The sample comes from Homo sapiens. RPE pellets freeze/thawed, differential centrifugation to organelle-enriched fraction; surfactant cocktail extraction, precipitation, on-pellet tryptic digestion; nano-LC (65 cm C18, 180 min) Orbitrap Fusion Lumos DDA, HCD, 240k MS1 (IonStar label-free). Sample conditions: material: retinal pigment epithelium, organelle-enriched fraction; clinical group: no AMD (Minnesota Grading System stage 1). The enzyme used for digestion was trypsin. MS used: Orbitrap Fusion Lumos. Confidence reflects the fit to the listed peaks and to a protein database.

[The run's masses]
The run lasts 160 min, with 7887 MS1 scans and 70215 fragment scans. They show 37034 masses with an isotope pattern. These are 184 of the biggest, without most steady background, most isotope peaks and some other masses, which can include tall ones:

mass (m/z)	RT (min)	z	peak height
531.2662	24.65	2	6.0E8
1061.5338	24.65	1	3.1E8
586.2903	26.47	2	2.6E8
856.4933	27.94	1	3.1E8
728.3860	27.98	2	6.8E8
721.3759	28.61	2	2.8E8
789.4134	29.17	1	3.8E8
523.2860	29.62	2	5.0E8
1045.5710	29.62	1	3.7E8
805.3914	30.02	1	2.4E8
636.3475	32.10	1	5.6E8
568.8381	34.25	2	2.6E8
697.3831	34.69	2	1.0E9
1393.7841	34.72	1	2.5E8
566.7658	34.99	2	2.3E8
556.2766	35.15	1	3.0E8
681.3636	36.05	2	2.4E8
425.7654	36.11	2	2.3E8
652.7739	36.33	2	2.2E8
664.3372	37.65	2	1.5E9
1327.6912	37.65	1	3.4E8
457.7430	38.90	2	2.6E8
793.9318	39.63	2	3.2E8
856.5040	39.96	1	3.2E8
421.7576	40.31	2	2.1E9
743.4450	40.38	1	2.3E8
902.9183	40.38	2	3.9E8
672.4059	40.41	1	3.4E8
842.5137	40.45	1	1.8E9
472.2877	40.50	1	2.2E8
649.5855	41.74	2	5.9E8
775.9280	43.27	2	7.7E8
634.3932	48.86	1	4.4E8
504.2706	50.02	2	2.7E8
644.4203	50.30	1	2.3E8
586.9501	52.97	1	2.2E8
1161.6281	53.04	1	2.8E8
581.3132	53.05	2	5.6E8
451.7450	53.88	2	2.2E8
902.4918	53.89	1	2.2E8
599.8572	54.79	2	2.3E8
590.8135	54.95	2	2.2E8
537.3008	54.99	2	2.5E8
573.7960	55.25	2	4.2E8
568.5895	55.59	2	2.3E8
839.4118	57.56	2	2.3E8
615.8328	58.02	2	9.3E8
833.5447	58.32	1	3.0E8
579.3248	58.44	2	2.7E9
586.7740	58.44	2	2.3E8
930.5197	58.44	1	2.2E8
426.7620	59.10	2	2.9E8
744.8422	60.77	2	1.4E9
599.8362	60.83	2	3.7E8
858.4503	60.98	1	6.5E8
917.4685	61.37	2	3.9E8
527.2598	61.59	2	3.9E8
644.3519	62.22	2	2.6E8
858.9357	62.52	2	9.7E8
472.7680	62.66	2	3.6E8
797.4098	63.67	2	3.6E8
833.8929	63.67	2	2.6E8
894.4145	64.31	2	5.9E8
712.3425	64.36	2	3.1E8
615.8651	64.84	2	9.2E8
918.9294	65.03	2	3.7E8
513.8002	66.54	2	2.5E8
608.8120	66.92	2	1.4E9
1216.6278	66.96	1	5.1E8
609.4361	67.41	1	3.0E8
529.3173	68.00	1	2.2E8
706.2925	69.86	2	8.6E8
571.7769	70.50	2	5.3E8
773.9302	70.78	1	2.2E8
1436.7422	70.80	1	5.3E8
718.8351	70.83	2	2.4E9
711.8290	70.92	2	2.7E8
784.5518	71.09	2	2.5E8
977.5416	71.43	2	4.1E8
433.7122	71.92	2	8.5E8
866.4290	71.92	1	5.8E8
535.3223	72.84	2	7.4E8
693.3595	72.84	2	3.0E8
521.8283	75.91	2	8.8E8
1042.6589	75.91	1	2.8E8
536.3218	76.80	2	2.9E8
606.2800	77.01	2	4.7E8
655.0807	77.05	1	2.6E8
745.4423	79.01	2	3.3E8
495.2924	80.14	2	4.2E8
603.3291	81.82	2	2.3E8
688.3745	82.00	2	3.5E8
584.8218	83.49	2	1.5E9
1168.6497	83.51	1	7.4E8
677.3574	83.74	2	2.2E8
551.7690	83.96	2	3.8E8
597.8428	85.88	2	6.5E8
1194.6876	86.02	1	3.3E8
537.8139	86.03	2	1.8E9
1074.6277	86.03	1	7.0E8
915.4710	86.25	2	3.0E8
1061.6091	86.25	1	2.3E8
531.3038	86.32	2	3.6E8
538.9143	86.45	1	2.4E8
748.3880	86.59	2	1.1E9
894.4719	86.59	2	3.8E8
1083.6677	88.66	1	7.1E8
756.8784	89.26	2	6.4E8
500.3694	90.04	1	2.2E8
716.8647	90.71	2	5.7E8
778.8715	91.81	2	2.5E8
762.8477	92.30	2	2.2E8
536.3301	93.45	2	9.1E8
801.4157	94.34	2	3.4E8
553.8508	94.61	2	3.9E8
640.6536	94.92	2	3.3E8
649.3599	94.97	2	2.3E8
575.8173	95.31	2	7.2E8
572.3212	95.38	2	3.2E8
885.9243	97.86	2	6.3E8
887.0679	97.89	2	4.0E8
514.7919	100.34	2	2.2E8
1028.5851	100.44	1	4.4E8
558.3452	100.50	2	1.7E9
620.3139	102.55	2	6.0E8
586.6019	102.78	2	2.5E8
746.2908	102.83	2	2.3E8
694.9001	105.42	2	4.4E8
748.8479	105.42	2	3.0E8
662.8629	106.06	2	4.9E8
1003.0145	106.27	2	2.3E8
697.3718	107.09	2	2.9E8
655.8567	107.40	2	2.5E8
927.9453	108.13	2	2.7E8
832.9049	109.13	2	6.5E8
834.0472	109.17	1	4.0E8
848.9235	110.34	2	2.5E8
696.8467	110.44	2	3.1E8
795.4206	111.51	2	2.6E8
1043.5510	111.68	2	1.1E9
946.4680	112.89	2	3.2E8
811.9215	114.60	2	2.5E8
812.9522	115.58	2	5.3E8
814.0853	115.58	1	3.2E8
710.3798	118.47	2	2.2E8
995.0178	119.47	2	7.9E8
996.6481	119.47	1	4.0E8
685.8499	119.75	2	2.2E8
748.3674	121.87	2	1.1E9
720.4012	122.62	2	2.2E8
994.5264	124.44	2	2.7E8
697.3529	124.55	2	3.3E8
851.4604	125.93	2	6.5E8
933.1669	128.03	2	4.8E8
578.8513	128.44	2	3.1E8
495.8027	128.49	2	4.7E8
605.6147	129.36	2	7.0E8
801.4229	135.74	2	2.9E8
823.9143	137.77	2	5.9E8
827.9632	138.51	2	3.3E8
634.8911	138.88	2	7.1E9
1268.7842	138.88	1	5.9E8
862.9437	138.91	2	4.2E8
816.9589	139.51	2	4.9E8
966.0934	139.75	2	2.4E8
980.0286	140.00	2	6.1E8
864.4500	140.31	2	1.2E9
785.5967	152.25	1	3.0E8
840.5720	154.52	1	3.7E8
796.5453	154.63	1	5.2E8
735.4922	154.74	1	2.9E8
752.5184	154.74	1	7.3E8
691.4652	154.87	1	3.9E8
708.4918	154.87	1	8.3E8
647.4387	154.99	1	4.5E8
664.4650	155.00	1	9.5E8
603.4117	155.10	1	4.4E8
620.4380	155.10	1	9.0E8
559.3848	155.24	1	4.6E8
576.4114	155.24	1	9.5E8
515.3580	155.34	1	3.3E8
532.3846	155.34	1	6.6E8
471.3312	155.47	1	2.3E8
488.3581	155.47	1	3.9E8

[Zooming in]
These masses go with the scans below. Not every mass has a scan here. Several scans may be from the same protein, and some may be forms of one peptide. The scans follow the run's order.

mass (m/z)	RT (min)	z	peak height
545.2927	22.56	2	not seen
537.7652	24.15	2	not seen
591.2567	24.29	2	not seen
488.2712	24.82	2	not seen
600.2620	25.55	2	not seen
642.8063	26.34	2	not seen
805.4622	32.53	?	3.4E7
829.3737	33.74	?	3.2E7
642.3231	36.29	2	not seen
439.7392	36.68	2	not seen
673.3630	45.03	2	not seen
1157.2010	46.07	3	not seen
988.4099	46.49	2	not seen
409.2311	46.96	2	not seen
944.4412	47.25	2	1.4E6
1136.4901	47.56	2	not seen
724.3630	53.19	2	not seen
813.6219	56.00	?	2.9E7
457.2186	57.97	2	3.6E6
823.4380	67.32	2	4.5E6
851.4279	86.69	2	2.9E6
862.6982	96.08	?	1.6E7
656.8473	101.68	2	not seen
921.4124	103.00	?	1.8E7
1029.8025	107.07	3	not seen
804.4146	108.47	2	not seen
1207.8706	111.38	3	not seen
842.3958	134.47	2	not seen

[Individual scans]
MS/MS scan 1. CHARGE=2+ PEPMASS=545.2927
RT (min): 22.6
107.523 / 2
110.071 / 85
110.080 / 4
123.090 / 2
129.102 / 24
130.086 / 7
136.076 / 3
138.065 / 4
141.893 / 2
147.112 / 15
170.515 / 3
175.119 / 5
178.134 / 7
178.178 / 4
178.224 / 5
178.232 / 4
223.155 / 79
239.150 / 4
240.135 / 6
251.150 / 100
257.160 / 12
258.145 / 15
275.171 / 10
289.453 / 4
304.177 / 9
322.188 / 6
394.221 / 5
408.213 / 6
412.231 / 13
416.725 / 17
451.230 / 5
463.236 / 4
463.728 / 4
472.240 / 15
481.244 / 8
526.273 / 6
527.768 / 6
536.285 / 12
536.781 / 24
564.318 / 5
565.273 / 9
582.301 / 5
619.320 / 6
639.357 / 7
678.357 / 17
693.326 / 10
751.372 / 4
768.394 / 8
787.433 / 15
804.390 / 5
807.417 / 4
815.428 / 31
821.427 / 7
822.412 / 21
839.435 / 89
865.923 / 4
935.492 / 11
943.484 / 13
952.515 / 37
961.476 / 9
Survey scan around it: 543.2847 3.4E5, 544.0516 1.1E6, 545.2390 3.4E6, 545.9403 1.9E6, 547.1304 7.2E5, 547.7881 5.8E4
Assignments: 147.112 (y1), 275.171 (y2), 412.231 (y3), 526.273 (y4), 639.357 (y5), 768.394 (y6), 839.435 (y7), 952.515 (y8), 251.150 (b2), 322.188 (b3), 451.230 (b4), 564.318 (b5), 678.357 (b6), 408.213 (b7^2+), 943.484 (b8), 472.240 (b8^2+), 129.102 (y1-H2O), 130.086 (y1-NH3), 257.160 (y2-H2O), 258.145 (y2-NH3), 394.221 (y3-H2O), 751.372 (y6-NH3), 821.427 (y7-H2O), 822.412 (y7-NH3), 935.492 (y8-NH3), 304.177 (b3-H2O), 463.236 (b8-H2O^2+), 463.728 (b8-NH3^2+), 223.155 (a2), 536.285 (parent-H2O^2+), 536.781 (parent-NH3^2+), 110.071 (Imm-H)
Proposed peptide: HLAELNHQK (prob. 0.99)
From: Prosaposin (PSAP, P07602)

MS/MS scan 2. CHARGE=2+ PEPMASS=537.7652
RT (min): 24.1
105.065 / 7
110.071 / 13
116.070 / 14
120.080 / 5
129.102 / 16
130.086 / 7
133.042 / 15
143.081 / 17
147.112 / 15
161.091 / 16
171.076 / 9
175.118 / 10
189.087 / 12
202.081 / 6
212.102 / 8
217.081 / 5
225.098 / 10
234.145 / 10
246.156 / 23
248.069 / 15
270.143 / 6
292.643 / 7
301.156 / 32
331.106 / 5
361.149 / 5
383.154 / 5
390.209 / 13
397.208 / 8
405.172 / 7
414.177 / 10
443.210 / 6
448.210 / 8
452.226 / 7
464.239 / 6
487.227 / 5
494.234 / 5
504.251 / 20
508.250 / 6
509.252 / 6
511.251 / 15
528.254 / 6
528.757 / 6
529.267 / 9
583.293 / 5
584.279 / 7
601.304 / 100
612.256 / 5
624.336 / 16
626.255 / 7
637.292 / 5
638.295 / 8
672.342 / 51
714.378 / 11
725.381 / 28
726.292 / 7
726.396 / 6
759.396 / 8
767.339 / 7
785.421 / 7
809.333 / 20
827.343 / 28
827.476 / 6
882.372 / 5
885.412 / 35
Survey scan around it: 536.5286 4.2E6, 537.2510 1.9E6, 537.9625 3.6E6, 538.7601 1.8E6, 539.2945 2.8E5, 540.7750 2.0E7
Assignments: 147.112 (y1), 464.239 (y4), 601.304 (y5), 301.156 (y5^2+), 714.378 (y6), 827.476 (y7), 248.069 (b2), 361.149 (b3), 129.102 (y1-H2O), 130.086 (y1-NH3), 583.293 (y5-H2O), 584.279 (y5-NH3), 292.643 (y5-NH3^2+), 528.757 (parent-H2O^2+), 110.071 (Imm-H), 133.042 (Imm-C(cam))
Proposed peptide: SC(cam)LIHTSEK (prob. 0.99)
From: Zinc transporter ZIP6 (SLC39A6, Q13433)

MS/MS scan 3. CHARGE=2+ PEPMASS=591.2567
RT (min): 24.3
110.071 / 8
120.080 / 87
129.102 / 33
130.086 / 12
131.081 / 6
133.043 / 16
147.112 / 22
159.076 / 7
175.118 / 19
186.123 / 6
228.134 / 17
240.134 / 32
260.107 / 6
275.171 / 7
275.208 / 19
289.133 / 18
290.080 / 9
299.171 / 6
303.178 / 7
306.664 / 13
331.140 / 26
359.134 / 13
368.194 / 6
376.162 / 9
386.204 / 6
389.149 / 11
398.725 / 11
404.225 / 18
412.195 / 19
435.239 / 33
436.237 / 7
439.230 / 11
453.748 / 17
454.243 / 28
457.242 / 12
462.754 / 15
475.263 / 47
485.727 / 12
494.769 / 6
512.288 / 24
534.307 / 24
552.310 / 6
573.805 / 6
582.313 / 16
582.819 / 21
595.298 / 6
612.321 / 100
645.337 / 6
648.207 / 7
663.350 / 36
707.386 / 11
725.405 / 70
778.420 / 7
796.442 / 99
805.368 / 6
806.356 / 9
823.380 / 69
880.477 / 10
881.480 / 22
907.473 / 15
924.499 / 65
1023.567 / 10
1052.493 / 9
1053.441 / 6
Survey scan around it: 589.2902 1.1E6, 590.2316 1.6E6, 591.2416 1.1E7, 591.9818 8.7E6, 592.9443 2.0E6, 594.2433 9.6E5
Assignments: 147.112 (y1), 275.208 (y2), 435.239 (y3), 534.307 (y4), 663.350 (y5), 823.380 (y6), 412.195 (y6^2+), 485.727 (y7^2+), 359.134 (b4), 648.207 (b6), 129.102 (y1-H2O), 130.086 (y1-NH3), 645.337 (y5-H2O), 805.368 (y6-H2O), 806.356 (y6-NH3), 331.140 (a4), 389.149 (C(cam)EV internal), 120.080 (Imm-F), 133.043 (Imm-C(cam))
Proposed peptide: D(-h2o)GGFC(cam)EVC(cam)KK (prob. 0.85)
From: Prosaposin (PSAP, P07602)

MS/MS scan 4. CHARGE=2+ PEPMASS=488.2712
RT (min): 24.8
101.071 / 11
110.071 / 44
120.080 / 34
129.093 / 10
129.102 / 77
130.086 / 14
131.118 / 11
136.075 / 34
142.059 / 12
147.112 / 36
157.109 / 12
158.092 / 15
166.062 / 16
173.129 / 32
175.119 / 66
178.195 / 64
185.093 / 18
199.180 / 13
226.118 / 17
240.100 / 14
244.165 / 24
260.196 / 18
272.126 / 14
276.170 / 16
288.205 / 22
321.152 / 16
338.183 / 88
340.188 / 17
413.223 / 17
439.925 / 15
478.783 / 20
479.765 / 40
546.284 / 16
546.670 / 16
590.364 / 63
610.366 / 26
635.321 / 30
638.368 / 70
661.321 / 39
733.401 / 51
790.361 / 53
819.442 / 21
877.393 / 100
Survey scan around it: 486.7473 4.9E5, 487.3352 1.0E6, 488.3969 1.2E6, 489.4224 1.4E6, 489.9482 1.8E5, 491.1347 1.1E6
Assignments: 175.119 (y1), 338.183 (y2), 635.321 (y5), 819.442 (y7), 638.368 (b6), 157.109 (y1-H2O), 158.092 (y1-NH3), 479.765 (parent-NH3^2+), 136.075 (Imm-Y)
Proposed peptide: RALPAEYR (prob. 0.95)
From: Serine protease 33 (PRSS33, Q8NF86)

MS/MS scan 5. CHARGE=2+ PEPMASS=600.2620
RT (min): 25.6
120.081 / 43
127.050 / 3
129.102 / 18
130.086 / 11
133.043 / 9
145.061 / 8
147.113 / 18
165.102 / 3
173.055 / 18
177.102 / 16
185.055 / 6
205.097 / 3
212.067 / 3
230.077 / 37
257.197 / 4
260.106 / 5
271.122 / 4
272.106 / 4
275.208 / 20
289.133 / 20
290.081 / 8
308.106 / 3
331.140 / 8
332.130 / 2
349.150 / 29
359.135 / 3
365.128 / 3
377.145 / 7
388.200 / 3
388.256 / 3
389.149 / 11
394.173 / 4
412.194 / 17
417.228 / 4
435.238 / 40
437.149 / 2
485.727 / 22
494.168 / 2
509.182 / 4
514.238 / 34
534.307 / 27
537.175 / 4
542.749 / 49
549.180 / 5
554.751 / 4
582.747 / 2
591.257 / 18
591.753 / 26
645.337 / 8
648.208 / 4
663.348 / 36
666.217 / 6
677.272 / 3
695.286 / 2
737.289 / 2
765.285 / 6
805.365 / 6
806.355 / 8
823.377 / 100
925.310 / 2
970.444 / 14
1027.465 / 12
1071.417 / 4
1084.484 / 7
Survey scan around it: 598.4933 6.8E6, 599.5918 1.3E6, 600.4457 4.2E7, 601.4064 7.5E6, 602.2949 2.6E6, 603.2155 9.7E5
Against scan 3, this peptide measures about 18.01 Da heavier. Shared peaks include scan 3's y1, y2, y3, y4, y5, y6, y6^2+ and y7^2+. Shifted by that mass: scan 3's b4 to 377.145, b6 to 666.217.
Assignments: 147.113 (y1), 275.208 (y2), 435.238 (y3), 534.307 (y4), 663.348 (y5), 823.377 (y6), 412.194 (y6^2+), 970.444 (y7), 485.727 (y7^2+), 1027.465 (y8), 514.238 (y8^2+), 1084.484 (y9), 542.749 (y9^2+), 173.055 (b2), 230.077 (b3), 377.145 (b4), 537.175 (b5), 666.217 (b6), 765.285 (b7), 925.310 (b8), 129.102 (y1-H2O), 130.086 (y1-NH3), 257.197 (y2-H2O), 417.228 (y3-H2O), 645.337 (y5-H2O), 805.365 (y6-H2O), 806.355 (y6-NH3), 212.067 (b3-H2O), 359.135 (b4-H2O), 648.208 (b6-H2O), 145.061 (a2), 349.150 (a4), 509.182 (a5), 737.289 (a7), 591.257 (parent-H2O^2+), 591.753 (parent-NH3^2+), 177.102 (GF-CO internal), 205.097 (GF internal), 260.106 (VC(cam) internal), 289.133 (C(cam)K internal), 290.081 (C(cam)E internal), 308.106 (FC(cam) internal), 365.128 (GFC(cam) internal), 388.200 (VC(cam)K internal), 389.149 (C(cam)EV internal), 437.149 (FC(cam)E internal), 494.168 (GFC(cam)E internal), 549.180 (C(cam)EVC(cam) internal), 120.081 (Imm-F), 133.043 (Imm-C(cam))
Proposed peptide: DGGFC(cam)EVC(cam)KK (prob. 0.99)
From: Prosaposin (PSAP, P07602)

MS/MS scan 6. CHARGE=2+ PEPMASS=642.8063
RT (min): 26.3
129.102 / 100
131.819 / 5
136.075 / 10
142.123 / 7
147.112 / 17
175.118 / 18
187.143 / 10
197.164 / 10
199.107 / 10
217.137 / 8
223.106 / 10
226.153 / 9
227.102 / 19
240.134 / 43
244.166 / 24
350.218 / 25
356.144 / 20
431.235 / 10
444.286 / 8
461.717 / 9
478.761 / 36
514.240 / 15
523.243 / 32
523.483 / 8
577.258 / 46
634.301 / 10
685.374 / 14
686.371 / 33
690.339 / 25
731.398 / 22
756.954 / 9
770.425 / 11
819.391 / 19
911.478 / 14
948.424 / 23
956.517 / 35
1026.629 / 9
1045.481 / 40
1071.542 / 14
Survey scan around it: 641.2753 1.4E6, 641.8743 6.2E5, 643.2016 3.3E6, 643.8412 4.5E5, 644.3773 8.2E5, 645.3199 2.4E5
Assignments: 175.118 (y1), 577.258 (y5), 690.339 (y6), 819.391 (y7), 948.424 (y8), 1045.481 (y9), 523.243 (y9^2+), 240.134 (b2), 514.240 (y9-H2O^2+), 223.106 (b2-NH3), 634.301 (parent-NH3^2+), 356.144 (PEE internal)
Proposed peptide: (pyro)-QKPEEIGEESR (prob. 0.99)
From: Golgin subfamily B member 1 (GOLGB1, Q14789)

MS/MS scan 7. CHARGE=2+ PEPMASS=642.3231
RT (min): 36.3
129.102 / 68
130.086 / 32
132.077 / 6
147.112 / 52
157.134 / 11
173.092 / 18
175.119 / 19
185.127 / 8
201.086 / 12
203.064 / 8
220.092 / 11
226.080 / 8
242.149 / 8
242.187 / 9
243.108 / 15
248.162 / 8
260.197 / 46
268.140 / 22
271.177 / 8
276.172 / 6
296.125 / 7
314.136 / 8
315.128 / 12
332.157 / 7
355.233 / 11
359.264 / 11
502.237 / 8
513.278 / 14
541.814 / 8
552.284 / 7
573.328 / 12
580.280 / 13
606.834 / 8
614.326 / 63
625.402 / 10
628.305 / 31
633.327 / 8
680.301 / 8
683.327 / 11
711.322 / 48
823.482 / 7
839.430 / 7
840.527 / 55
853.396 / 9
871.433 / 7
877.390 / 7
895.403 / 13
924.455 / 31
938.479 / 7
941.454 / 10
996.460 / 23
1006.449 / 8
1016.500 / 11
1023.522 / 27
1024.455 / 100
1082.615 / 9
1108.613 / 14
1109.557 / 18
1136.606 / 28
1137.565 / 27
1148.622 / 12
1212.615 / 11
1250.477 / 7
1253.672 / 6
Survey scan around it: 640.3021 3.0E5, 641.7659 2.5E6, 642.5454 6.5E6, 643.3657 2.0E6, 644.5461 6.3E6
Assignments: 147.112 (y1), 260.197 (y2), 573.328 (y5), 1016.500 (y10), 268.140 (b2), 580.280 (b6), 711.322 (b7), 895.403 (b9), 1024.455 (b10), 129.102 (y1-H2O), 130.086 (y1-NH3), 242.187 (y2-H2O), 877.390 (b9-H2O), 1006.449 (b10-H2O), 552.284 (a6), 683.327 (a7), 996.460 (a10), 633.327 (parent-H2O^2+), 296.125 (PSE-H2O internal), 314.136 (PSE internal)
Proposed peptide: (pyro)-QRPSGAMPSEIK (prob. 0.99)
From: Noggin (NOG, Q13253)
Apparently also in the isolation window: AENQPIRDVLK (2+), giving 201.086 (b2), 315.128 (b3), 359.264 (y3), 840.527 (y7), 924.455 (b8), 1023.522 (b9), 1136.606 (b10)

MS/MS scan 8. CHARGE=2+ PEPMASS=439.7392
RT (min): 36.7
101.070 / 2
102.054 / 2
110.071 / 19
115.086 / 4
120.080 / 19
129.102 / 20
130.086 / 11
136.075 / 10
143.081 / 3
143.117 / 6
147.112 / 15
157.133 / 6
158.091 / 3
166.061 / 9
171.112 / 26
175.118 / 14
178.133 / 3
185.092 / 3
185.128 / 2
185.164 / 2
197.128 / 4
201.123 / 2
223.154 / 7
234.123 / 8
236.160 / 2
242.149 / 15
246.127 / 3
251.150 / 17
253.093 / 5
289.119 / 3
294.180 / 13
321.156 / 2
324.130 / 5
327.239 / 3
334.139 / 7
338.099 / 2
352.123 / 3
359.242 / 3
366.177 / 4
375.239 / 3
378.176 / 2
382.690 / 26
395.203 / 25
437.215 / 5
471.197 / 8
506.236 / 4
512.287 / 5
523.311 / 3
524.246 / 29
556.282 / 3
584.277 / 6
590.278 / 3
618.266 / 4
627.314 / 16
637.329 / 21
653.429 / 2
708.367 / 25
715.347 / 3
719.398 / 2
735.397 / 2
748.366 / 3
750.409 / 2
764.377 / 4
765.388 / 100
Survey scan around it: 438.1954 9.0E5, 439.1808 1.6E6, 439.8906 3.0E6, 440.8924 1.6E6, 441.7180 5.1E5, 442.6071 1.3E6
Assignments: 175.118 (y1), 395.203 (y3), 524.246 (y4), 637.329 (y5), 708.367 (y6), 765.388 (y7), 171.112 (b2), 242.149 (b3), 158.091 (y1-NH3), 321.156 (y2-NH3), 378.176 (y3-NH3), 506.236 (y4-H2O), 748.366 (y7-NH3), 143.117 (a2), 157.133 (AL-CO internal), 185.128 (AL internal), 102.054 (Imm-E), 136.075 (Imm-Y)
Proposed peptide: IGALEGYR (prob. 0.99)
From: Asparagine--tRNA ligase, cytoplasmic (NARS1, O43776)
Apparently also in the isolation window: LHDAFFK (2+), giving 147.112 (y1), 251.150 (b2), 294.180 (y2), 366.177 (b3), 437.215 (b4), 512.287 (y4), 627.314 (y5), 764.377 (y6)

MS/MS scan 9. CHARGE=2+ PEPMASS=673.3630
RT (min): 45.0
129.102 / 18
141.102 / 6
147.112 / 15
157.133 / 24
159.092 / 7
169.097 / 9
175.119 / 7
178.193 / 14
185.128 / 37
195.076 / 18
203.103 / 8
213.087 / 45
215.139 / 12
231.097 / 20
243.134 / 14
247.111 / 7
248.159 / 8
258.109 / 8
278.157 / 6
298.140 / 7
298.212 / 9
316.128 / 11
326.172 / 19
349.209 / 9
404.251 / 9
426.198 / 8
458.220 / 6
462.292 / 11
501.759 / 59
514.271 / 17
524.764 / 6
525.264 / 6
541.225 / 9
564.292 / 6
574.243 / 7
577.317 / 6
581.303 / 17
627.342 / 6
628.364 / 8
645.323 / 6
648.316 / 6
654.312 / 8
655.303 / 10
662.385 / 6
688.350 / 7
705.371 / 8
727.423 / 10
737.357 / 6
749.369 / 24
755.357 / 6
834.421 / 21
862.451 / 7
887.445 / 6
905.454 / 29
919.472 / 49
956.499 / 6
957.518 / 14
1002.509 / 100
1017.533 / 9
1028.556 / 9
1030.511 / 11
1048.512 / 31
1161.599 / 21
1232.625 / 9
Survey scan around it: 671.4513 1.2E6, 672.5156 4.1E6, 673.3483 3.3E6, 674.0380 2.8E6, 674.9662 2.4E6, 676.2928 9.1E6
Assignments: 147.112 (y1), 404.251 (y3), 648.316 (y5), 749.369 (y6), 862.451 (y7), 919.472 (y8), 1048.512 (y9), 524.764 (y9^2+), 1161.599 (y10), 581.303 (y10^2+), 1232.625 (y11), 185.128 (b2), 298.212 (b3), 129.102 (y1-H2O), 1030.511 (y9-H2O), 157.133 (a2), 525.264 (y9^2+ isotope)
Proposed peptide: LALEGLTEDKEK (prob. 0.99)
From: Golgin subfamily B member 1 (GOLGB1, Q14789)
Apparently also in the isolation window: ETLPAEQDLTTK (2+), giving 231.097 (b2), 248.159 (y2), 349.209 (y3), 462.292 (y4), 577.317 (y5), 834.421 (y7), 905.454 (y8), 1002.509 (y9)

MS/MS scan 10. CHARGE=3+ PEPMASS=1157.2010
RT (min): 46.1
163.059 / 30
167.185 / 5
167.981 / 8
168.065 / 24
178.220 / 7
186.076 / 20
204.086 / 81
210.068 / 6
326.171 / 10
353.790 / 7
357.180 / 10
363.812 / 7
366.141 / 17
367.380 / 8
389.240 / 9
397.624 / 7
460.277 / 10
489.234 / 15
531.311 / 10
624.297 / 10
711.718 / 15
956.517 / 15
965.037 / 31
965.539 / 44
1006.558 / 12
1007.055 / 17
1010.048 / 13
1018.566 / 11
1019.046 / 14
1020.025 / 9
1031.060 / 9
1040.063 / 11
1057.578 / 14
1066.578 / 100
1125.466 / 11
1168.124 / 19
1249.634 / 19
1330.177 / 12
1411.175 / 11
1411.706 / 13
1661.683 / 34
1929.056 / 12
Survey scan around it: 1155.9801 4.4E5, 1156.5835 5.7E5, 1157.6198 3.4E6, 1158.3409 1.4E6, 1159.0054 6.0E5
Assignments: 389.240 (y3), 460.277 (y4), 531.311 (y5), 357.180 (b3), 168.065 (HexNAc-2H2O), 186.076 (HexNAc-H2O), 204.086 (HexNAc), 366.141 (HexHexNAc), 965.037 (Y0^2+), 1066.578 (Y1^2+), 1168.124 (Y2^2+), 1330.177 (Y4^2+), 1411.175 (Y5^2+), 1929.056 (Y0), 965.539 (Y0^2+ isotope)
Proposed peptide: NLEKN(HexNAc2Hex7)STKQEILAALEK (prob. 0.90)
From: Prosaposin (PSAP, P07602)

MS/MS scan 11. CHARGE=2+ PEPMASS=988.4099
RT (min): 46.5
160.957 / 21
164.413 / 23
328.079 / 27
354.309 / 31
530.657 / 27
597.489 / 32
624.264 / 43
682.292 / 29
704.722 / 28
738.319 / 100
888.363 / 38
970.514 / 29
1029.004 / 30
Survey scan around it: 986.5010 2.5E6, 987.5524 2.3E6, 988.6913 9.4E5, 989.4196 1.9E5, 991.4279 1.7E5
Assignments: 624.264 (b5)
Proposed peptide: TPYFDAGASC(cam)TEQEM(ox)PR (prob. 0.60)
From: Nectin-2 (NECTIN2, Q92692), if the peptide is right

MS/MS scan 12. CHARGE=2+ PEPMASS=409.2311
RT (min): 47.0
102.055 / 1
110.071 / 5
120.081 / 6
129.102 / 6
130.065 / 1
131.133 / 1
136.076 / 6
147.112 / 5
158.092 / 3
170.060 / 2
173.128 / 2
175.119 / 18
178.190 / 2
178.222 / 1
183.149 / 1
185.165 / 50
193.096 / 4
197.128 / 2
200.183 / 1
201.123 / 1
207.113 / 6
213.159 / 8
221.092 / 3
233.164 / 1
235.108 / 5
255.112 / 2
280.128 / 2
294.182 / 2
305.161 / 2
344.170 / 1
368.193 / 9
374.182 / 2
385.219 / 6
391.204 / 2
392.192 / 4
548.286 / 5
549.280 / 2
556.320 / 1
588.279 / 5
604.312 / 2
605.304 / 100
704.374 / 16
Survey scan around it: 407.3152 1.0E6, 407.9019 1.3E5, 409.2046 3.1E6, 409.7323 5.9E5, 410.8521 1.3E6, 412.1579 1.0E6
Assignments: 175.119 (y1), 385.219 (y3), 548.286 (y4), 605.304 (y5), 704.374 (y6), 213.159 (b2), 158.092 (y1-NH3), 255.112 (y2-NH3), 368.193 (y3-NH3), 588.279 (y5-NH3), 185.165 (a2), 193.096 (GY-CO internal), 221.092 (GY internal), 136.076 (Imm-Y)
Proposed peptide: LVGYLD(-h2o)R (prob. 0.90)
From: Prosaposin (PSAP, P07602)

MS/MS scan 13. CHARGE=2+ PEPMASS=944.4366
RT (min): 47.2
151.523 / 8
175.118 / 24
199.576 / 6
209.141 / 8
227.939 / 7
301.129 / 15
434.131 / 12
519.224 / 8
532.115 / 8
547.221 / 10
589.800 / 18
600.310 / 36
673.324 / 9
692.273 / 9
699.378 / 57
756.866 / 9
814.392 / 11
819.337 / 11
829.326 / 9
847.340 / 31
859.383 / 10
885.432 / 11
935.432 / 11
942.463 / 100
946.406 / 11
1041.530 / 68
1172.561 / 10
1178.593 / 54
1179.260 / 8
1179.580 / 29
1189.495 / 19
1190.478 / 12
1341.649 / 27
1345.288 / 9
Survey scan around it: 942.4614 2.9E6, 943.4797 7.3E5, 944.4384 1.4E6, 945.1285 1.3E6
Assignments: 175.118 (y1), 600.310 (y5), 699.378 (y6), 885.432 (y8), 942.463 (y9), 1041.530 (y10), 1178.593 (y11), 589.800 (y11^2+), 1341.649 (y12), 434.131 (b4), 547.221 (b5), 847.340 (b7), 946.406 (b8), 1189.495 (b11), 692.273 (b6-H2O), 829.326 (b7-H2O), 519.224 (a5), 935.432 (parent-H2O^2+), 301.129 (YH internal)
Proposed peptide: TC(cam)DGLYHVGADVPQAER (prob. 0.99)
From: Serine protease 33 (PRSS33, Q8NF86)

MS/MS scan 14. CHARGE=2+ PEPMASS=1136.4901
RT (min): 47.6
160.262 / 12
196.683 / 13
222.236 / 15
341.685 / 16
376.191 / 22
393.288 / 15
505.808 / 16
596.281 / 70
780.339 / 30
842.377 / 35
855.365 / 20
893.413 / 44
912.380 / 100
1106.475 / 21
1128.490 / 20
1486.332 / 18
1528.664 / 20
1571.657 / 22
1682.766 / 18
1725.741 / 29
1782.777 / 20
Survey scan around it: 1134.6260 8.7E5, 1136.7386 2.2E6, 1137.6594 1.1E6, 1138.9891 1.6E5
Assignments: 376.191 (y4), 596.281 (y6), 912.380 (y10), 1571.657 (y16), 1725.741 (y18), 1782.777 (y19), 855.365 (b11), 780.339 (b10-H2O)
Proposed peptide: GGGGNFGPGPGSNFR(cit)GGSDGYGSGR (prob. 0.90)
From: Heterogeneous nuclear ribonucleoproteins A2/B1 (HNRNPA2B1, P22626)

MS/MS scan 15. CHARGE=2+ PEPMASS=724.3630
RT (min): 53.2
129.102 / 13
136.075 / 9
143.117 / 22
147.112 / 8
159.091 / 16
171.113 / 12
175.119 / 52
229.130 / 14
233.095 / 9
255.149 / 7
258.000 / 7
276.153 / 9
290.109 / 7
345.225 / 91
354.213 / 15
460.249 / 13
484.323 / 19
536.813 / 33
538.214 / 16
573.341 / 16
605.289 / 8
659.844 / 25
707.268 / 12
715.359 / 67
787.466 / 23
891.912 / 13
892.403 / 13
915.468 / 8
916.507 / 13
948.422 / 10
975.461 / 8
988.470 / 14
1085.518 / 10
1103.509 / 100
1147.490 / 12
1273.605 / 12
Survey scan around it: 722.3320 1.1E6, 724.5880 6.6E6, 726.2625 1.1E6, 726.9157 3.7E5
Assignments: 175.119 (y1), 345.225 (y3), 460.249 (y4), 573.341 (y5), 787.466 (y7), 916.507 (y8), 536.813 (y9^2+), 659.844 (y11^2+), 988.470 (b8), 1103.509 (b9), 1273.605 (b11), 229.130 (y2-NH3), 233.095 (a2), 715.359 (parent-H2O^2+), 143.117 (VA-CO internal), 171.113 (VA internal)
Proposed peptide: EMDRETLIDVAR (prob. 0.99)
From: T-complex protein 1 subunit zeta (CCT6A, P40227)

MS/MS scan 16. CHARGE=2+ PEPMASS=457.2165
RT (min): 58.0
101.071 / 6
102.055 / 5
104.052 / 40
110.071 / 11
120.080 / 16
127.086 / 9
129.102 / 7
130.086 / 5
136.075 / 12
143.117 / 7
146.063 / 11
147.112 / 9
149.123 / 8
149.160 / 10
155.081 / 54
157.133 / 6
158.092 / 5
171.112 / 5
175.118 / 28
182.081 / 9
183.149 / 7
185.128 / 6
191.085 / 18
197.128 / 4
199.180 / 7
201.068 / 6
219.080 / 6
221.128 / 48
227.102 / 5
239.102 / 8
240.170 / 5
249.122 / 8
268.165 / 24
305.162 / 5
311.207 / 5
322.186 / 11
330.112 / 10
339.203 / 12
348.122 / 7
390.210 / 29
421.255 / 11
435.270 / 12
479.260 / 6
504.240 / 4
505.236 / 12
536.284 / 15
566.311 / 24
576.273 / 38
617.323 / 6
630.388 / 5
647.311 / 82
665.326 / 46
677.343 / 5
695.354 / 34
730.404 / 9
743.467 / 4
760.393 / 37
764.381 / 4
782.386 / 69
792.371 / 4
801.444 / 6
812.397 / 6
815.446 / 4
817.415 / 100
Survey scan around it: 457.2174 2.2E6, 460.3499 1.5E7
Assignments: 175.118 (y1), 322.186 (y2), 435.270 (y3), 566.311 (y4), 695.354 (y5), 782.386 (y6), 219.080 (b2), 348.122 (b3), 158.092 (y1-NH3), 305.162 (y2-NH3), 677.343 (y5-H2O), 764.381 (y6-H2O), 201.068 (b2-H2O), 330.112 (b3-H2O), 191.085 (a2), 102.055 (Imm-E), 104.052 (Imm-M), 120.080 (Imm-F)
Proposed peptide: MSEMIFR (prob. 0.99)
From: Cytochrome P450 4V2 (CYP4V2, Q6ZWL3)
Apparently also in the isolation window: TFEDFVR (2+), giving 249.122 (b2), 421.255 (y3), 536.284 (y4), 665.326 (y5), 812.397 (y6)

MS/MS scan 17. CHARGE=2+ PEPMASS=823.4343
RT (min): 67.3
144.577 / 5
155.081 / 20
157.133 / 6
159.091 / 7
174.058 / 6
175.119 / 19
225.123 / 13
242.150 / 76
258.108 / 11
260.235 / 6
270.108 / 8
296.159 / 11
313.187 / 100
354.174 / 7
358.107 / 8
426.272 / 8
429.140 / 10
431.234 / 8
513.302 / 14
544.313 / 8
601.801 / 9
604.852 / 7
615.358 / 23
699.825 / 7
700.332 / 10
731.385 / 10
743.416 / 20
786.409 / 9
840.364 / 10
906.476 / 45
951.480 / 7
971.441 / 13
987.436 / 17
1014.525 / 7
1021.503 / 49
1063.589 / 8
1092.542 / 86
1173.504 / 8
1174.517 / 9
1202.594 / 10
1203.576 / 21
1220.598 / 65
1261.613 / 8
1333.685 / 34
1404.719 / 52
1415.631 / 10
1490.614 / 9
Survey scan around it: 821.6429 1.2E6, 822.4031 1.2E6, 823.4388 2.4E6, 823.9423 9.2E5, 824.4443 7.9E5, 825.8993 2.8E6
Assignments: 175.119 (y1), 431.234 (y3), 544.313 (y4), 615.358 (y5), 743.416 (y6), 906.476 (y7), 1021.503 (y8), 1092.542 (y9), 1220.598 (y10), 1333.685 (y11), 1404.719 (y12), 242.150 (b2), 313.187 (b3), 426.272 (b4), 1202.594 (y10-H2O), 1203.576 (y10-NH3), 601.801 (y10-H2O^2+), 225.123 (b2-NH3), 296.159 (b3-NH3)
Proposed peptide: LQALQADYQALQQR (prob. 0.99)
From: FYVE and coiled-coil domain-containing protein 1 (FYCO1, Q9BQS8)

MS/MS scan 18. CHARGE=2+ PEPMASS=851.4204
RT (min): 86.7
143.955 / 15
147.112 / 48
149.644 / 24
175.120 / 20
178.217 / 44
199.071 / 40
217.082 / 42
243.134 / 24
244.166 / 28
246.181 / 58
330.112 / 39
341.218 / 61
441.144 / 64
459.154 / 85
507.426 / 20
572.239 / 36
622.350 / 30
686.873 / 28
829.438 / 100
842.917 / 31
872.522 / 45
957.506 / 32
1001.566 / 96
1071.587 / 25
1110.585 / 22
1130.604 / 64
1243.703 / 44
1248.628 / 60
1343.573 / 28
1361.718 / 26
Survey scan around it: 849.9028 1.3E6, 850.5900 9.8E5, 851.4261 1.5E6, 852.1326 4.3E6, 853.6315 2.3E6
Assignments: 147.112 (y1), 246.181 (y2), 872.522 (y7), 1001.566 (y8), 1130.604 (y9), 1243.703 (y10), 622.350 (y10^2+), 686.873 (y11^2+), 330.112 (b3), 459.154 (b4), 572.239 (b5), 1343.573 (b11), 441.144 (b4-H2O), 842.917 (parent-NH3^2+), 199.071 (SE-H2O internal), 217.082 (SE internal), 243.134 (EL internal), 341.218 (QLV internal)
Proposed peptide: C(pyrocam)VSELEEEKQQLVK (prob. 0.70)
From: Golgin subfamily B member 1 (GOLGB1, Q14789), if the peptide is right

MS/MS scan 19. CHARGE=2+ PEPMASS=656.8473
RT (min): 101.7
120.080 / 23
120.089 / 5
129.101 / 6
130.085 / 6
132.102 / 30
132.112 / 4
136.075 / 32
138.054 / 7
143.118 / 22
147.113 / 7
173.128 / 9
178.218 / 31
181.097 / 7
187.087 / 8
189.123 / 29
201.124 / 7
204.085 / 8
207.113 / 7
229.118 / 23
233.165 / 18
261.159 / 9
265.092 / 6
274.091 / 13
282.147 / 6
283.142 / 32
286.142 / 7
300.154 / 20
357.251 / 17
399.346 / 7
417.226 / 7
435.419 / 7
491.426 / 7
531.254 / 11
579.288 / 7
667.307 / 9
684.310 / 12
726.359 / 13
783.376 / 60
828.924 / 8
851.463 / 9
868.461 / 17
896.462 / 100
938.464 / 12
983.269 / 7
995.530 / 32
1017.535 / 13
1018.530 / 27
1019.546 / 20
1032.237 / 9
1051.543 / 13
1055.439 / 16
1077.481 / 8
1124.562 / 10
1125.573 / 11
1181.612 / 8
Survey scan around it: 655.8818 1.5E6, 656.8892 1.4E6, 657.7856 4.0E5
Assignments: nothing assigned
Proposed peptide: no confident match

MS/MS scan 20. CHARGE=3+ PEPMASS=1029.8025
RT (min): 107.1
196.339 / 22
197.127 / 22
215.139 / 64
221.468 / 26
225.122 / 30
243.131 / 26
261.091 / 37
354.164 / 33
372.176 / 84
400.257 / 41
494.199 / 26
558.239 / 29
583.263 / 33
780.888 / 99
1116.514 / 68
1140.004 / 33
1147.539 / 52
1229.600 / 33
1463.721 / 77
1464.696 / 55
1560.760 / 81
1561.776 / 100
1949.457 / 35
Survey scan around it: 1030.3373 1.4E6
Assignments: 583.263 (y4), 1116.514 (y9), 1229.600 (y10), 1463.721 (y12), 1560.760 (y13), 780.888 (y13^2+), 1147.539 (y20^2+), 243.131 (b2), 372.176 (b3), 225.122 (b2-H2O), 354.164 (b3-H2O), 215.139 (a2), 261.091 (EM internal), 1561.776 (y13 isotope)
Proposed peptide: EIEMYQGAAQYENPPHIYALADNMYR (prob. 0.90)
From: Unconventional myosin-Ie (MYO1E, Q12965)

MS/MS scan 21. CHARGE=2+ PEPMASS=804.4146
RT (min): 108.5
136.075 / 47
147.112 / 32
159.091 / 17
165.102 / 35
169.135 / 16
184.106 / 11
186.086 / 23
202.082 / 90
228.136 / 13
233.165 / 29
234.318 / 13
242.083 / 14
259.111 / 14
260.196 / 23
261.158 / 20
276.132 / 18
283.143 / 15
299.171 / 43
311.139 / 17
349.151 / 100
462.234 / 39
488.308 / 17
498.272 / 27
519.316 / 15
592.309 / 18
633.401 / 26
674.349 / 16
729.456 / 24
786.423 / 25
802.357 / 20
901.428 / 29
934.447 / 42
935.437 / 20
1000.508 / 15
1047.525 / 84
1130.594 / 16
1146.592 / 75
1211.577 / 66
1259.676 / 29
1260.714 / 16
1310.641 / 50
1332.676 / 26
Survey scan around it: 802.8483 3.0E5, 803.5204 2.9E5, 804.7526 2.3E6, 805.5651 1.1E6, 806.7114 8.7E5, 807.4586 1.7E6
Assignments: 147.112 (y1), 498.272 (y4), 934.447 (y7), 1047.525 (y8), 1146.592 (y9), 1259.676 (y10), 202.082 (b2), 349.151 (b3), 462.234 (b4), 233.165 (FL-CO internal), 261.158 (FL internal), 136.075 (Imm-Y)
Proposed peptide: SNFLVLC(cam)YLHDVK (prob. 0.99)
From: Prolyl endopeptidase (PREP, P48147)

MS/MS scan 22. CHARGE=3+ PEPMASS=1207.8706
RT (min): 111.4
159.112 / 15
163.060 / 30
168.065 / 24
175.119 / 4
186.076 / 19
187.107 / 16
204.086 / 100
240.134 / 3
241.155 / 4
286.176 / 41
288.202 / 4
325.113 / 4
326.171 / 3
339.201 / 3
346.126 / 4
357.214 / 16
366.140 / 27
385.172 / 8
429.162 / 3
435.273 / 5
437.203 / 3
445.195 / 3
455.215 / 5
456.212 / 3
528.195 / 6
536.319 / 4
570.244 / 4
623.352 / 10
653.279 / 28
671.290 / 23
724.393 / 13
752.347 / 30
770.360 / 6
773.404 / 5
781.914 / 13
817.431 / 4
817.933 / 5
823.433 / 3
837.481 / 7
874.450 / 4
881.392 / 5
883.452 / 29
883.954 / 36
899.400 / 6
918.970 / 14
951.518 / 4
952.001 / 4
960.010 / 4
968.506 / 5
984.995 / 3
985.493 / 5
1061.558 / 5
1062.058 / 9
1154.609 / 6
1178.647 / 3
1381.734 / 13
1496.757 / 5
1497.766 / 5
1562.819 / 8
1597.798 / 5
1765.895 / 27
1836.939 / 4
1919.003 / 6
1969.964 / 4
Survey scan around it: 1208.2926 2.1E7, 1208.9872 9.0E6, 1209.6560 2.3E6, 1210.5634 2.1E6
Assignments: 175.119 (y1), 288.202 (y2), 435.273 (y3), 536.319 (y4), 623.352 (y5), 724.393 (y6), 837.481 (y7), 951.518 (y8), 1178.647 (y11), 1562.819 (y15), 781.914 (y15^2+), 817.431 (y16^2+), 187.107 (b2), 286.176 (b3), 357.214 (b4), 968.506 (b11), 773.404 (y15-NH3^2+), 339.201 (b4-H2O), 159.112 (a2), 168.065 (HexNAc-2H2O), 186.076 (HexNAc-H2O), 204.086 (HexNAc), 366.140 (HexHexNAc), 528.195 (Hex2HexNAc), 960.010 (Y0^2+), 1061.558 (Y1^2+), 240.134 (APA internal), 385.172 (PATD internal), 437.203 (TSTF internal), 817.933 (y16^2+ isotope), 1062.058 (Y1^2+ isotope)
Proposed peptide: SVVAPATDGGLN(HexNAc2Hex8)LTSTFLR (prob. 0.90)
From: Prostaglandin-H2 D-isomerase (PTGDS, P41222)

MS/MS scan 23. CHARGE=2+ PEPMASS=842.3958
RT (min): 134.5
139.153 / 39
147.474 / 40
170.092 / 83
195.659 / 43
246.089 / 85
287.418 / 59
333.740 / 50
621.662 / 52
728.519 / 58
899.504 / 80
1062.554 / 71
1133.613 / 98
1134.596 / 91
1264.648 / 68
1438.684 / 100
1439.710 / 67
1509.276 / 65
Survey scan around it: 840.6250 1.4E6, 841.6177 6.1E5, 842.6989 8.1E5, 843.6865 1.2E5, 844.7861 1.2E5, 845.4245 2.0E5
Assignments: 899.504 (y7), 1062.554 (y8), 1133.613 (y9), 1264.648 (y10), 1438.684 (y12), 246.089 (b2)
Proposed peptide: NMSSMAYSLYLFTR (prob. 0.90)
From: Alpha-catulin (CTNNAL1, Q9UBT7)

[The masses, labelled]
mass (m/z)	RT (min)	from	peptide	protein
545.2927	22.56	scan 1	HLAELNHQK	PSAP
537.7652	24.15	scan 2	SC(cam)LIHTSEK	SLC39A6
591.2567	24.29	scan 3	D(-h2o)GGFC(cam)EVC(cam)KK	PSAP
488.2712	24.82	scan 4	RALPAEYR	PRSS33
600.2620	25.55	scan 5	DGGFC(cam)EVC(cam)KK	PSAP
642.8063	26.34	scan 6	(pyro)-QKPEEIGEESR	GOLGB1
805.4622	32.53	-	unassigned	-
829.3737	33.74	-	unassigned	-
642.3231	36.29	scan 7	(pyro)-QRPSGAMPSEIK	NOG
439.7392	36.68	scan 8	IGALEGYR	NARS1
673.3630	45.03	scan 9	LALEGLTEDKEK	GOLGB1
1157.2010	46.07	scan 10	NLEKN(HexNAc2Hex7)STKQEILAALEK	PSAP
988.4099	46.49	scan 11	TPYFDAGASC(cam)TEQEM(ox)PR (uncertain)	NECTIN2, if the peptide is right
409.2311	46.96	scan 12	LVGYLD(-h2o)R	PSAP
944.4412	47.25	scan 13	TC(cam)DGLYHVGADVPQAER	PRSS33
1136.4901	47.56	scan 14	GGGGNFGPGPGSNFR(cit)GGSDGYGSGR	HNRNPA2B1
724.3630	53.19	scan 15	EMDRETLIDVAR	CCT6A
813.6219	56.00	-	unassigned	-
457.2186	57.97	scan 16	MSEMIFR	CYP4V2
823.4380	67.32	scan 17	LQALQADYQALQQR	FYCO1
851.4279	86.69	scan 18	C(pyrocam)VSELEEEKQQLVK (uncertain)	GOLGB1, if the peptide is right
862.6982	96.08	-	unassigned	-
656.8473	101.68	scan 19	unassigned	-
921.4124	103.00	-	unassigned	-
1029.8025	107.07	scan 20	EIEMYQGAAQYENPPHIYALADNMYR	MYO1E
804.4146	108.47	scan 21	SNFLVLC(cam)YLHDVK	PREP
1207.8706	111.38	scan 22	SVVAPATDGGLN(HexNAc2Hex8)LTSTFLR	PTGDS
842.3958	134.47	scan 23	NMSSMAYSLYLFTR	CTNNAL1

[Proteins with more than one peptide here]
- Scans 1, 3, 5, 10 and 12: 4 peptides of Prosaposin (PSAP, P07602). These scans cover residues 144-152 and 405-438 of its 524 residues.
- Scans 4 and 13: 2 peptides of Serine protease 33 (PRSS33, Q8NF86). These scans cover residues 82-89 and 192-208 of its 280 residues.
- Scans 6 and 9: 2 peptides of Golgin subfamily B member 1 (GOLGB1, Q14789). These scans cover residues 1466-1476 and 1574-1585 of its 3259 residues. Scan 18 may belong here too.